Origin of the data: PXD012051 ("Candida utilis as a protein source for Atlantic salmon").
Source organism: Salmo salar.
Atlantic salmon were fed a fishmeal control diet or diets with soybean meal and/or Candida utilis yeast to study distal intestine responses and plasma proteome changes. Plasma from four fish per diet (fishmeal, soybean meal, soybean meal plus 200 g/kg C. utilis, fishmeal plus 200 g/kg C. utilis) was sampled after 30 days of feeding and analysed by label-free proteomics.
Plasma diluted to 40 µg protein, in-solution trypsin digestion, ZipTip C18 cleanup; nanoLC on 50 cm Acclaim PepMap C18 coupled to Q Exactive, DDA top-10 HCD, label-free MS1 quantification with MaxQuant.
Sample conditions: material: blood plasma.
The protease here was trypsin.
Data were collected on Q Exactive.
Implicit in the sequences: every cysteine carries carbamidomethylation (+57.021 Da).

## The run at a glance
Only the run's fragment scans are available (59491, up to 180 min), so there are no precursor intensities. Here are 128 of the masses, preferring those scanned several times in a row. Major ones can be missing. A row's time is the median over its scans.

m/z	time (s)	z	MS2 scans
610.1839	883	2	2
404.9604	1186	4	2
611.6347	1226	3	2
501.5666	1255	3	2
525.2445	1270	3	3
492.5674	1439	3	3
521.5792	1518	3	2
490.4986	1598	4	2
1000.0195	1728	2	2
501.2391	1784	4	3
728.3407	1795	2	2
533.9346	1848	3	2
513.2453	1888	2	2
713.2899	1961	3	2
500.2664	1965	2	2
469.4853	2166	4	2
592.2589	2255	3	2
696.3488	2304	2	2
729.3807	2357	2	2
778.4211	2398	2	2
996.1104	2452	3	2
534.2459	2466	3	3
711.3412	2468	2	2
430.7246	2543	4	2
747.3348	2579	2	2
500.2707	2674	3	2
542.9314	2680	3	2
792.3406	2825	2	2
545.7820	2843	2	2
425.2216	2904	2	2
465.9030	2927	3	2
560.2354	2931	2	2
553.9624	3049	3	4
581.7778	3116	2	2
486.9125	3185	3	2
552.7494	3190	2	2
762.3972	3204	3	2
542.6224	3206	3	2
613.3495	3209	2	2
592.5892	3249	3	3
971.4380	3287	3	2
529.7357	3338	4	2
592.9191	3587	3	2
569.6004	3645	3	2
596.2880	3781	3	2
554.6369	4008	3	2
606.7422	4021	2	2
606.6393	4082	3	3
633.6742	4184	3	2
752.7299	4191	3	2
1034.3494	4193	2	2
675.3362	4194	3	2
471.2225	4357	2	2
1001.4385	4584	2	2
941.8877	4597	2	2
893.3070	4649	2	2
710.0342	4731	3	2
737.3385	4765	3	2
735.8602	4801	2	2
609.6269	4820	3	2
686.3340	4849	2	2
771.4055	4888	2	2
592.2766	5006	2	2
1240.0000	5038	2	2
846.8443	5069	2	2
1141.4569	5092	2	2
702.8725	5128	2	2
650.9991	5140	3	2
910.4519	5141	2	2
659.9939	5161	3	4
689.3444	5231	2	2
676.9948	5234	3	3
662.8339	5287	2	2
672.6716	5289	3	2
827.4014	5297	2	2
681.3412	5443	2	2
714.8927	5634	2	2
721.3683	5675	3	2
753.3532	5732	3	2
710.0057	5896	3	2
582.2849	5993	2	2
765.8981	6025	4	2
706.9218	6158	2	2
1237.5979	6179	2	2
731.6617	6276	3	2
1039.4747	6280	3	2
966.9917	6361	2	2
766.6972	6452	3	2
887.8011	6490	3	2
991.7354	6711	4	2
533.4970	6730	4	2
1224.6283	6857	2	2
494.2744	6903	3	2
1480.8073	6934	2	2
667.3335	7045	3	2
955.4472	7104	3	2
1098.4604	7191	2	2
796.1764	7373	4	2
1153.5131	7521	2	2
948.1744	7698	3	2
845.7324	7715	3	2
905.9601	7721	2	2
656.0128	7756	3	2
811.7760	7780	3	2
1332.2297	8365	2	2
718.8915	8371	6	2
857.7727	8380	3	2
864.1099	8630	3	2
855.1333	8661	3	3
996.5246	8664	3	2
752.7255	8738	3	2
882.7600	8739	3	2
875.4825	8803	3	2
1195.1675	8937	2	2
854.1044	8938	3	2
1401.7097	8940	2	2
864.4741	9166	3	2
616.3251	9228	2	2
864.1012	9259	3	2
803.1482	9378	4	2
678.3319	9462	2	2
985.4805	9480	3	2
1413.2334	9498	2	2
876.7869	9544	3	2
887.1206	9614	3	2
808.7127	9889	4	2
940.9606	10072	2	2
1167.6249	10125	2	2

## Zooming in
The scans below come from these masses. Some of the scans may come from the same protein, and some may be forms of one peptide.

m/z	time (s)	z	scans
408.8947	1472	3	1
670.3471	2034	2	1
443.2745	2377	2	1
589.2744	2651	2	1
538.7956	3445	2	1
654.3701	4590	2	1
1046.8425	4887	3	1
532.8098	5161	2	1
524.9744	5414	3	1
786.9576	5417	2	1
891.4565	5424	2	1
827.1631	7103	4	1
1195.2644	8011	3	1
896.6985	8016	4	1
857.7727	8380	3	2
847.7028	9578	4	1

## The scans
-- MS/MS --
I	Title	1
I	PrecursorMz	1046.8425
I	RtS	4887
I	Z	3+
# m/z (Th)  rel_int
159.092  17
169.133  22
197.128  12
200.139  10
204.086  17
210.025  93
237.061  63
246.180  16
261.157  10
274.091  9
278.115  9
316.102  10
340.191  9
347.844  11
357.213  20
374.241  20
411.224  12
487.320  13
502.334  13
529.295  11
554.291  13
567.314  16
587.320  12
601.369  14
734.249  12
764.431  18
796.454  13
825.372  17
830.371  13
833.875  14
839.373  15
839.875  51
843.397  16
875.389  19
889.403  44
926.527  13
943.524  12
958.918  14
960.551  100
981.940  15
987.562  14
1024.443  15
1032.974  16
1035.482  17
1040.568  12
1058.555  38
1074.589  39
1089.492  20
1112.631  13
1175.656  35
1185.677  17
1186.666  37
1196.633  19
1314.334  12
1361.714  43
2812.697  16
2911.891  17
What each peak is: 159.092: imm W, 200.139: b2+, 246.180: y2+, 357.213: y3-NH3+, 374.241: y3+, 487.320: y4+, 529.295: b5+, 587.320: internal PVYNI, 601.369: y5+, 764.431: y6+, 830.371: b15-H2O++, 839.373: b15++, 839.875: b15++ iso1, 943.524: y8-NH3+, 960.551: y8+, 981.940: b17++, 1074.589: y9+, 1089.492: b19++, 1175.656: y10+, 1361.714: y11+
Possible identities:
  KAESLTASDREEEACVWTNPVYNIQVK at M+1 - 40%
  something unlisted - 60%
Protein: Complement C3 (LOC106569365, A0A1S3LZ12), if the peptide is right

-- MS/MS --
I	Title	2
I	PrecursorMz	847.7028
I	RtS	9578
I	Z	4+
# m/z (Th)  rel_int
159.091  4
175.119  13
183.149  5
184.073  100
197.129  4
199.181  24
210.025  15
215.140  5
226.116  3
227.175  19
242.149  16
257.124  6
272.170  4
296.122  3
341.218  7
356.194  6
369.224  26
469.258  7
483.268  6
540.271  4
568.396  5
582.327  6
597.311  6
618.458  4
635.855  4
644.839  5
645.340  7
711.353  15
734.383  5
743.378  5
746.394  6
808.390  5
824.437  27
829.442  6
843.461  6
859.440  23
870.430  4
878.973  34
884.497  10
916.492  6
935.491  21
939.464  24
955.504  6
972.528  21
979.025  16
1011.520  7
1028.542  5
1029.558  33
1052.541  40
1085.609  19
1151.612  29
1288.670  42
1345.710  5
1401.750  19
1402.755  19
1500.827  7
What each peak is: 175.119: y1+, 197.129: internal LT-H2O, 199.181: a2+, 215.140: internal LT, 227.175: b2+, 242.149: internal LQ, 257.124: internal ANA, 272.170: y2+, 341.218: internal LQV, 356.194: internal ANAV, 369.224: y3+, 483.268: y4+, 597.311: y5+, 644.839: y11++, 645.340: y11++ iso1, 711.353: y6+, 824.437: y7+, 843.461: y15++, 878.973: y16++, 884.497: b8+, 939.464: y8+, 979.025: y18++, 1011.520: b10-NH3+, 1028.542: b10+, 1029.558: y19++, 1052.541: y9+, 1151.612: y10+, 1288.670: y11+, 1401.750: y12+, 1402.755: y12+ iso1, 1500.827: y13+
Possible identities:
  LILQVADMSGMGLTSLANAVIHVIDINNNPPR at M+1 - 98%
Protein: Cadherin-15 (LOC106587258, A0A1S3PTJ3)

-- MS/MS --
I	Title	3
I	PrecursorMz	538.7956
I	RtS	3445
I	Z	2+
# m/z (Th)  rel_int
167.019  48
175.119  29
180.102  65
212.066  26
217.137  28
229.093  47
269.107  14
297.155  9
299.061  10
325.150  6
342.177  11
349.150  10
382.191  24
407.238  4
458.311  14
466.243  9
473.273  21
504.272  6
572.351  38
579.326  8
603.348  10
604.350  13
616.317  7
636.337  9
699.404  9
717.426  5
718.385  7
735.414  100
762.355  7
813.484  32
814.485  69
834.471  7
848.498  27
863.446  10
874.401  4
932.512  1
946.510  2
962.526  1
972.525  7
What each peak is: 175.119: y1+, 212.066: b2-NH3+, 229.093: b2+, 325.150: b3-NH3+, 342.177: b3+, 349.150: internal YNA, 458.311: y4+, 572.351: y5+, 718.385: y6-NH3+, 735.414: y6+, 848.498: y7+
Possible identities:
  NNIYNAVIR - 99%
Protein: Cadherin-15 (LOC106587258, A0A1S3PTJ3)

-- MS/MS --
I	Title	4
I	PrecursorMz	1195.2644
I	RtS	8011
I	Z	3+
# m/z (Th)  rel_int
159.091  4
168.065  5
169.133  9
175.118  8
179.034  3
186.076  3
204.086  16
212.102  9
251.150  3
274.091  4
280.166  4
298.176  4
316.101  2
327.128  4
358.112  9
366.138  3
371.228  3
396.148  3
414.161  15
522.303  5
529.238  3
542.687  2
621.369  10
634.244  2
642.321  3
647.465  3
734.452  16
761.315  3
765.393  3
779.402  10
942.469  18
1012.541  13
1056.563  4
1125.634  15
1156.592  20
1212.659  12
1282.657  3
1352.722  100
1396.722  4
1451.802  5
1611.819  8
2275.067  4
What each peak is: 175.118: y1+, 212.102: internal PN, 251.150: internal IH, 280.166: internal LSP-H2O, 298.176: internal LSP, 371.228: b4+, 414.161: internal PNSD, 522.303: y4+, 529.238: internal HIYD, 621.369: b6+, 734.452: b7+, 779.402: y6+, 942.469: y7+, 1012.541: b9+, 1125.634: b10+, 1156.592: y9+, 1212.659: b11+, 1352.722: y11+, 1396.722: b13+, 1451.802: y12+, 1611.819: y13+, 2275.067: y19+
Possible identities:
  GSLIIHIYDLSPSPNSDYCVPVTLYQEFTVR - 99%
Protein: Complement C3 (LOC106569365, A0A1S3LZ12)

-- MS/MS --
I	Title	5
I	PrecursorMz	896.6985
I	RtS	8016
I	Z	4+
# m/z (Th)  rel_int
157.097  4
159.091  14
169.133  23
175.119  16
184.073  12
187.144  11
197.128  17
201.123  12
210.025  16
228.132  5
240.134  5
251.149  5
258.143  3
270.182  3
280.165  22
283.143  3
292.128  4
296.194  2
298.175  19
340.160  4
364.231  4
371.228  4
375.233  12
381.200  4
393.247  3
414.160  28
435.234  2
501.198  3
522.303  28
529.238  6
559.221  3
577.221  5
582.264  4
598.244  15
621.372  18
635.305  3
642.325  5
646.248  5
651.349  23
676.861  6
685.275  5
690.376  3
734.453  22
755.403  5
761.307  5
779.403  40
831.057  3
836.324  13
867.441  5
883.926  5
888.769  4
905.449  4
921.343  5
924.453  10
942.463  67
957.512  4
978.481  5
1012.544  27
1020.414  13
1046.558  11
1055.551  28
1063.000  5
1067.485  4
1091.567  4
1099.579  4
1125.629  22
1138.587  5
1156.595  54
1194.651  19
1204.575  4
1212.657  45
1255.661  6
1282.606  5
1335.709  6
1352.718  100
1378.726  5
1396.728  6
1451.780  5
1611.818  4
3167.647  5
Same neutral mass as scan 4, in a different charge state and at about the same time. Shared peaks include scan 4's y1+, y4+, y6+, y7+, y9+, y11+, y12+ and y13+.
What each peak is: 169.133: internal VP-CO, 175.119: y1+, 197.128: internal VP, 201.123: internal SL, 240.134: b3-H2O+, 251.149: internal IH, 258.143: b3+, 280.165: internal LSP-H2O, 292.128: internal YQ, 296.194: internal VPV, 298.175: internal LSP, 364.231: internal IIH, 371.228: b4+, 375.233: y3+, 381.200: y6-H2O++, 414.160: internal PNSD, 522.303: y4+, 529.238: internal HIYD, 577.221: internal PNSDY, 598.244: internal PSPNSD, 621.372: b6+, 651.349: y5+, 676.861: y11++, 734.453: b7+, 779.403: y6+, 905.449: b17++, 924.453: y7-H2O+, 942.463: y7+, 978.481: b18-NH3++, 1012.544: b9+, 1055.551: y8+, 1125.629: b10+, 1138.587: y9-H2O+, 1156.595: y9+, 1194.651: b11-H2O+, 1212.657: b11+, 1255.661: y10+, 1352.718: y11+, 1378.726: b13-H2O+, 1396.728: b13+, 1451.780: y12+, 1611.818: y13+
Possible identities:
  GSLIIHIYDLSPSPNSDYCVPVTLYQEFTVR - 99%
Protein: Complement C3 (LOC106569365, A0A1S3LZ12)

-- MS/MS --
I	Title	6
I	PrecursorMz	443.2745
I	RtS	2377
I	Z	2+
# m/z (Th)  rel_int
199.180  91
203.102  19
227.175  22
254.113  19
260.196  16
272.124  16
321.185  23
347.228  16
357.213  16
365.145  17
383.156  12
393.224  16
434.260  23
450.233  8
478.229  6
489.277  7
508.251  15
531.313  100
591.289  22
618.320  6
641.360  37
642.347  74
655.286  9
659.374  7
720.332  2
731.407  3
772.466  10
What each peak is: 199.180: a2+, 227.175: b2+, 254.113: internal PSS-H2O, 260.196: y2+, 272.124: internal PSS, 321.185: y6-H2O++, 347.228: y3+, 434.260: y4+, 531.313: y5+, 641.360: y6-H2O+, 642.347: y6-NH3+, 659.374: y6+
Possible identities:
  LLQPSSIK - 99%
Protein: Complement C3 (LOC106569365, A0A1S3LZ12)

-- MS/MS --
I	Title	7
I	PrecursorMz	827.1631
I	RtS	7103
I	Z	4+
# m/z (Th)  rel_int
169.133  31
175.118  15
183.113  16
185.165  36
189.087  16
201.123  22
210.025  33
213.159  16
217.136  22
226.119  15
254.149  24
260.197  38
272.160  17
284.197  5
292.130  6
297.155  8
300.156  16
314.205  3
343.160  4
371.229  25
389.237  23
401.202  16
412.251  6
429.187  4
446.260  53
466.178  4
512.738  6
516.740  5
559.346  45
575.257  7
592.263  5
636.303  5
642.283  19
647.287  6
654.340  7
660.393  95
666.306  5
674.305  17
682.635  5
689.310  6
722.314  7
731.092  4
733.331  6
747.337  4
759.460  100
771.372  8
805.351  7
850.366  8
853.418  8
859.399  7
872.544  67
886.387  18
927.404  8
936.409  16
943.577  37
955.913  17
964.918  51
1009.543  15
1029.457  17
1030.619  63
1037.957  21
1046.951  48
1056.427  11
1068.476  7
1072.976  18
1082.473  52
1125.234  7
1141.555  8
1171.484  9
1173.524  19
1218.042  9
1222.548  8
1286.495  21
What each peak is: 183.113: internal LS-H2O, 185.165: internal LV-CO, 189.087: b2+, 201.123: internal LS, 213.159: internal LV, 254.149: internal ALS-H2O, 260.197: y2+, 272.160: internal ALS, 284.197: internal ALV, 292.130: internal GYA, 300.156: internal VEA, 314.205: internal LVT, 371.229: y3-H2O+, 389.237: y3+, 401.202: internal VEAT, 446.260: y4+, 559.346: y5+, 642.283: b7+, 660.393: y6+, 759.460: y7+, 850.366: b17++, 872.544: y8+, 927.404: b19-H2O++, 936.409: b19++, 943.577: y9+, 955.913: b20-H2O++, 964.918: b20++, 1030.619: y10+, 1072.976: b22-H2O++, 1171.484: b12+, 1173.524: b24-NH3++, 1286.495: b13+
Possible identities:
  TSTGGTHWGGNDDKGVEATGYALSALVTLGELK - 99%
Protein: Complement C3 (LOC106569365, A0A1S3LZ12)

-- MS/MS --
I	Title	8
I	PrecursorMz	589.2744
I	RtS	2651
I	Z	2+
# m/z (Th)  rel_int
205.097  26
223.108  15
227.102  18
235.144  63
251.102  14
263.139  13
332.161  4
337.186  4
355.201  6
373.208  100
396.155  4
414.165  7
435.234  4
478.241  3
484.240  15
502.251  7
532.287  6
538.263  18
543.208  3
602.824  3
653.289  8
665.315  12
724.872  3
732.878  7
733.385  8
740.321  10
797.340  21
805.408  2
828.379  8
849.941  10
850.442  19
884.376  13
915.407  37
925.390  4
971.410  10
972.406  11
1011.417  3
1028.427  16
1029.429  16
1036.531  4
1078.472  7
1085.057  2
What each peak is: 223.108: internal YS-CO, 227.102: internal EP, 235.144: a2+, 251.102: internal YS, 263.139: b2+, 332.161: b3-H2O+, 355.201: y3-H2O+, 373.208: y3+, 396.155: internal YSY-H2O, 414.165: internal YSY, 484.240: y4-H2O+, 502.251: y4+, 543.208: internal SYYE, 665.315: y5+, 828.379: y6+, 884.376: b7-H2O+, 915.407: y7+, 1078.472: y8+
Possible identities:
  VYSYYEPEK - 99%
Protein: Complement C3 (LOC106569365, A0A1S3LZ12)

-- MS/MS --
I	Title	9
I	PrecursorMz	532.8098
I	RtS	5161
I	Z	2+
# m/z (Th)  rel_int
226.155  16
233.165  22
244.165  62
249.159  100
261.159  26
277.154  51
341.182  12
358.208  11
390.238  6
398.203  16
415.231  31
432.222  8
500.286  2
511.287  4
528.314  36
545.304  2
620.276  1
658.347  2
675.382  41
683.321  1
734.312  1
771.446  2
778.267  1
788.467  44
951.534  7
What each peak is: 226.155: y2-H2O+, 233.165: internal LF-CO, 244.165: y2+, 249.159: a2+, 261.159: internal LF, 277.154: b2+, 341.182: y3-NH3+, 358.208: y3+, 390.238: b3+, 398.203: y4-NH3+, 415.231: y4+, 432.222: internal FIGN, 511.287: y5-NH3+, 528.314: y5+, 675.382: y6+, 771.446: y7-NH3+, 788.467: y7+, 951.534: y8+
Possible identities:
  LYLFIGNPK - 99%
Protein: Complement C3 (LOC106569365, A0A1S3LZ12)

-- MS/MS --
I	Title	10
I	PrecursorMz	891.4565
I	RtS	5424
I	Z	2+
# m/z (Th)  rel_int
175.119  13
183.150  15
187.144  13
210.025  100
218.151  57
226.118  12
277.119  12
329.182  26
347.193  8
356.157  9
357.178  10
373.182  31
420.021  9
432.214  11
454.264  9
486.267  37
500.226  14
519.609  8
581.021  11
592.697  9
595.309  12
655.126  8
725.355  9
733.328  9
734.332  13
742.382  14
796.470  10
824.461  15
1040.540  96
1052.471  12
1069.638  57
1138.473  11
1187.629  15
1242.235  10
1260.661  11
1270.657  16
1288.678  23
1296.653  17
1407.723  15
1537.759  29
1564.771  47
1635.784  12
What each peak is: 218.151: y2+, 226.118: internal PQ, 277.119: internal FE, 329.182: y3-H2O+, 347.193: y3+, 356.157: b3-NH3+, 373.182: b3+, 486.267: b4+, 595.309: y5+, 725.355: y6-NH3+, 742.382: y6+, 796.470: a7+, 824.461: b7+, 1040.540: b9+, 1187.629: b10+, 1260.661: a11+, 1270.657: b11-H2O+, 1288.678: b11+, 1296.653: y11+, 1564.771: b13+, 1635.784: b14+
Possible identities:
  SERIPQLTDFTFEAK - 99%
Protein: Complement C3 (LOC106569365, A0A1S3LZ12)

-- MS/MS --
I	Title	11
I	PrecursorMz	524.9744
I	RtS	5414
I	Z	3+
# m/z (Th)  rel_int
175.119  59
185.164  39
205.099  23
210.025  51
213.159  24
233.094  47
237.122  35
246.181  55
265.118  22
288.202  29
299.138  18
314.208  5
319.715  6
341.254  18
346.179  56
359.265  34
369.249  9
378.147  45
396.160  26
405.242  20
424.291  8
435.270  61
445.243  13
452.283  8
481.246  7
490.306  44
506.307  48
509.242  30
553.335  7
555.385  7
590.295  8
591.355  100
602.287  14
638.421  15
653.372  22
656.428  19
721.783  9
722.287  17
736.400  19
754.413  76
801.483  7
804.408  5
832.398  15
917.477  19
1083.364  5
What each peak is: 246.181: y2+, 314.208: internal VLT, 319.715: b6-H2O++, 341.254: b3+, 346.179: internal TML, 359.265: y3+, 378.147: internal YTM-H2O, 396.160: internal YTM, 445.243: internal TMLV, 490.306: y4+, 509.242: internal YTML, 555.385: b5+, 591.355: y5+, 638.421: b6-H2O+, 656.428: b6+, 736.400: y6-H2O+, 754.413: y6+, 801.483: b7-H2O+, 917.477: y7+
Possible identities:
  LKVLTTYYTMLVK - 99%
Protein: Complement C3 (LOC106569365, A0A1S3LZ12)

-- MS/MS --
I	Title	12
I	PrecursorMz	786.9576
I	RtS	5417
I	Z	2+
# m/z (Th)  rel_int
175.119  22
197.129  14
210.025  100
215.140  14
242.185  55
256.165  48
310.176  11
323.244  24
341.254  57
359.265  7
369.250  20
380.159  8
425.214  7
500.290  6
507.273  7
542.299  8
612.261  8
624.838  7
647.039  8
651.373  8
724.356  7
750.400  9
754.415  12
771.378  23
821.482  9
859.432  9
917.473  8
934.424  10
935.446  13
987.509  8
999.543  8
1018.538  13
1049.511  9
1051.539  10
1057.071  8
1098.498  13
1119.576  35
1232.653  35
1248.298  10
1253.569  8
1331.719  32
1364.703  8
The same neutral mass as scan 11, in a different charge state and at about the same time. Shared peaks include scan 11's b3+, y3+, y6+ and y7+.
What each peak is: 242.185: b2+, 323.244: b3-H2O+, 341.254: b3+, 359.265: y3+, 542.299: b9++, 754.415: y6+, 917.473: y7+, 1018.538: y8+, 1119.576: y9+, 1232.653: y10+, 1331.719: y11+
Possible identities:
  LKVLTTYYTMLVK - 99%
Protein: Complement C3 (LOC106569365, A0A1S3LZ12)

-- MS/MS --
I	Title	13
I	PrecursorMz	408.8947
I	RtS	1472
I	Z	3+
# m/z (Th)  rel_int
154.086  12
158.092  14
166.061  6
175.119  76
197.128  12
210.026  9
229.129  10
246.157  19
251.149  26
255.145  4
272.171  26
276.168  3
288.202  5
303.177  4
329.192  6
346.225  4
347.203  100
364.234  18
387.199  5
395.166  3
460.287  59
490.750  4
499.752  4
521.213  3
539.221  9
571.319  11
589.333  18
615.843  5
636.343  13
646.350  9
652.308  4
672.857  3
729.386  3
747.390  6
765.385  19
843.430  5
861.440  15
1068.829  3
What each peak is: 158.092: y1-NH3+, 175.119: y1+, 229.129: y2-NH3+, 246.157: y2+, 251.149: internal IH, 329.192: y3-H2O+, 346.225: b3-H2O+, 347.203: y3+, 364.234: b3+, 460.287: y4+, 490.750: y9-H2O++, 499.752: y9++, 571.319: y5-H2O+, 589.333: y5+, 636.343: b6+, 646.350: y6+, 729.386: y7-H2O+, 747.390: y7+, 765.385: b7+, 843.430: y8-H2O+, 861.440: y8+
Possible identities:
  IIHNTGEITAR - 99%
Protein: Cadherin-15 (LOC106587258, A0A1S3PTJ3)

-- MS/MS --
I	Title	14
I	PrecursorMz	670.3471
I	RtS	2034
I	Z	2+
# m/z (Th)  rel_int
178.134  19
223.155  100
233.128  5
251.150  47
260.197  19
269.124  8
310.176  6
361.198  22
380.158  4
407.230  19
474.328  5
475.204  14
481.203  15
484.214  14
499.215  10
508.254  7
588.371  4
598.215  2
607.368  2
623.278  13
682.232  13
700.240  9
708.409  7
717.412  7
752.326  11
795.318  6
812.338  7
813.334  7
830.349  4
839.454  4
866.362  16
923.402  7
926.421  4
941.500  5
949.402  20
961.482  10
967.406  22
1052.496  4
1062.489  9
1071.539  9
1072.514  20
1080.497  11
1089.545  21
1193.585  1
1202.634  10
What each peak is: 223.155: a2+, 251.150: b2+, 260.197: y2+, 361.198: b3-H2O+, 474.328: y4+, 475.204: b8-H2O++, 484.214: b8++, 508.254: b4+, 588.371: y5+, 623.278: b5+, 717.412: y6+, 752.326: b6+, 866.362: b7+, 949.402: b8-H2O+, 961.482: y8+, 967.406: b8+, 1052.496: a9+, 1062.489: b9-H2O+, 1071.539: y9-H2O+, 1072.514: y9-NH3+, 1080.497: b9+, 1089.545: y9+, 1193.585: b10+, 1202.634: y10+
Possible identities:
  HIQEDENTLIK - 99%
Protein: Complement C3 (LOC106569365, A0A1S3LZ12)

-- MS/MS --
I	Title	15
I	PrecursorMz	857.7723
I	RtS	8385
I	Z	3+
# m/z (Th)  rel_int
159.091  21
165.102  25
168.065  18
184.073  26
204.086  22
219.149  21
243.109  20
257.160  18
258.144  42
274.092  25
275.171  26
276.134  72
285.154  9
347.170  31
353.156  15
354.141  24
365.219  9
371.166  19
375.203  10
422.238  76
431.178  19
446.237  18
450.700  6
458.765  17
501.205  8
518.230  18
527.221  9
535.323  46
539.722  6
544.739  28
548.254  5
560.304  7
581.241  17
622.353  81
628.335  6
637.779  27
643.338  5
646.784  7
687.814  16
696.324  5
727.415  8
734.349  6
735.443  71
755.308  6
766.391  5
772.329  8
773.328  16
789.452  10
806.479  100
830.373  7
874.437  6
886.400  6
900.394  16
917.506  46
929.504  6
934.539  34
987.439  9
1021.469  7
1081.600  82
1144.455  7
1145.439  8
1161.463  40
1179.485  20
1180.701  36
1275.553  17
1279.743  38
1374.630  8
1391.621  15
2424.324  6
What each peak is: 243.109: b3+, 257.160: y2-H2O+, 258.144: y2-NH3+, 275.171: y2+, 276.134: internal QF, 347.170: internal FQA, 353.156: b4-H2O+, 354.141: b4-NH3+, 371.166: b4+, 375.203: internal VFQ, 422.238: y3+, 446.237: internal VFQA, 458.765: y8-H2O++, 501.205: b5-NH3+, 518.230: b5+, 535.323: y4+, 622.353: y5+, 735.443: y6+, 772.329: b8-H2O+, 773.328: b8-NH3+, 789.452: y7-NH3+, 806.479: y7+, 900.394: b9-H2O+, 917.506: y8-NH3+, 934.539: y8+, 1081.600: y9+, 1161.463: b11-H2O+, 1179.485: b11+, 1275.553: b12-NH3+, 1279.743: y11+, 1391.621: b13+
Possible identities:
  ANGQFGNTQCTIVVFQALSLFQK - 99%
Protein: Complement C3 (LOC106569365, A0A1S3LZ12)

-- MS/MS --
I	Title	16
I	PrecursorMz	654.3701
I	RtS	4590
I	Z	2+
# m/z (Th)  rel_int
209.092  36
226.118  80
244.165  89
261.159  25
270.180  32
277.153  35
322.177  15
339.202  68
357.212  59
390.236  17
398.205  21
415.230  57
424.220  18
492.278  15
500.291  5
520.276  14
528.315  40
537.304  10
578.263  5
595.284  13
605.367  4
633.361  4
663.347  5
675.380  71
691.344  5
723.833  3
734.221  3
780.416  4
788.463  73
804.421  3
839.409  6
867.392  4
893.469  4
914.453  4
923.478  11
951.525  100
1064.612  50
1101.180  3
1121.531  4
Relative to scan 9, the neutral mass is about 243.12 Da heavier. Shared peaks include that scan's y2+, y4+, y5+, y6+, y7+ and y8+. Shifted by that mass: that scan's b2+ to 520.276 (b4+ here), b3+ to 633.361 (b5+ here).
What each peak is: 226.118: b2-H2O+, 244.165: y2+, 261.159: internal LF, 277.153: internal LY, 339.202: b3-H2O+, 357.212: b3+, 390.236: internal LYL, 398.205: y4-NH3+, 415.230: y4+, 424.220: internal YLF, 492.278: a4+, 520.276: b4+, 528.315: y5+, 537.304: internal LYLF, 605.367: a5+, 633.361: b5+, 675.380: y6+, 788.463: y7+, 951.525: y8+, 1064.612: y9+
Possible identities:
  DKLYLFIGNPK - 99%
Protein: Complement C3 (LOC106569365, A0A1S3LZ12)

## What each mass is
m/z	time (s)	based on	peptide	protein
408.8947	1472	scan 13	IIHNTGEITAR	Cadherin-15 (A0A1S3PTJ3)
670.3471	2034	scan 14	HIQEDENTLIK	Complement C3 (A0A1S3LZ12)
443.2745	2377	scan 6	LLQPSSIK	Complement C3 (A0A1S3LZ12)
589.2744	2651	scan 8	VYSYYEPEK	Complement C3 (A0A1S3LZ12)
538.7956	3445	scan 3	NNIYNAVIR	Cadherin-15 (A0A1S3PTJ3)
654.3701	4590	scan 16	DKLYLFIGNPK	Complement C3 (A0A1S3LZ12)
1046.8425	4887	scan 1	KAESLTASDREEEACVWTNPVYNIQVK at M+1 (only a guess)	Complement C3 (A0A1S3LZ12), if the peptide is right
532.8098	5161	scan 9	LYLFIGNPK	Complement C3 (A0A1S3LZ12)
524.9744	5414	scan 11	LKVLTTYYTMLVK	Complement C3 (A0A1S3LZ12)
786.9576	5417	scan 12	LKVLTTYYTMLVK	Complement C3 (A0A1S3LZ12)
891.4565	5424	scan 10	SERIPQLTDFTFEAK	Complement C3 (A0A1S3LZ12)
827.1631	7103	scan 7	TSTGGTHWGGNDDKGVEATGYALSALVTLGELK	Complement C3 (A0A1S3LZ12)
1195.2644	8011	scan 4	GSLIIHIYDLSPSPNSDYCVPVTLYQEFTVR	Complement C3 (A0A1S3LZ12)
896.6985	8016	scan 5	GSLIIHIYDLSPSPNSDYCVPVTLYQEFTVR	Complement C3 (A0A1S3LZ12)
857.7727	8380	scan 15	ANGQFGNTQCTIVVFQALSLFQK	Complement C3 (A0A1S3LZ12)
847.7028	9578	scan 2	LILQVADMSGMGLTSLANAVIHVIDINNNPPR at M+1	Cadherin-15 (A0A1S3PTJ3)

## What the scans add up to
- Scans 2, 3 and 13: 3 peptides of Cadherin-15 (LOC106587258, A0A1S3PTJ3). These scans cover residues 246-277, 439-449 and 461-469 of its 811 residues.
- Scans 4, 5, 6, 7, 8, 9, 10, 11, 12, 14, 15 and 16: 10 peptides of Complement C3 (LOC106569365, A0A1S3LZ12). These scans cover residues 1197-1229, 1244-1266, 1308-1322, 1329-1341, 1429-1476, 1539-1549 and 1589-1599 of its 1642 residues. Scan 1 may belong here too.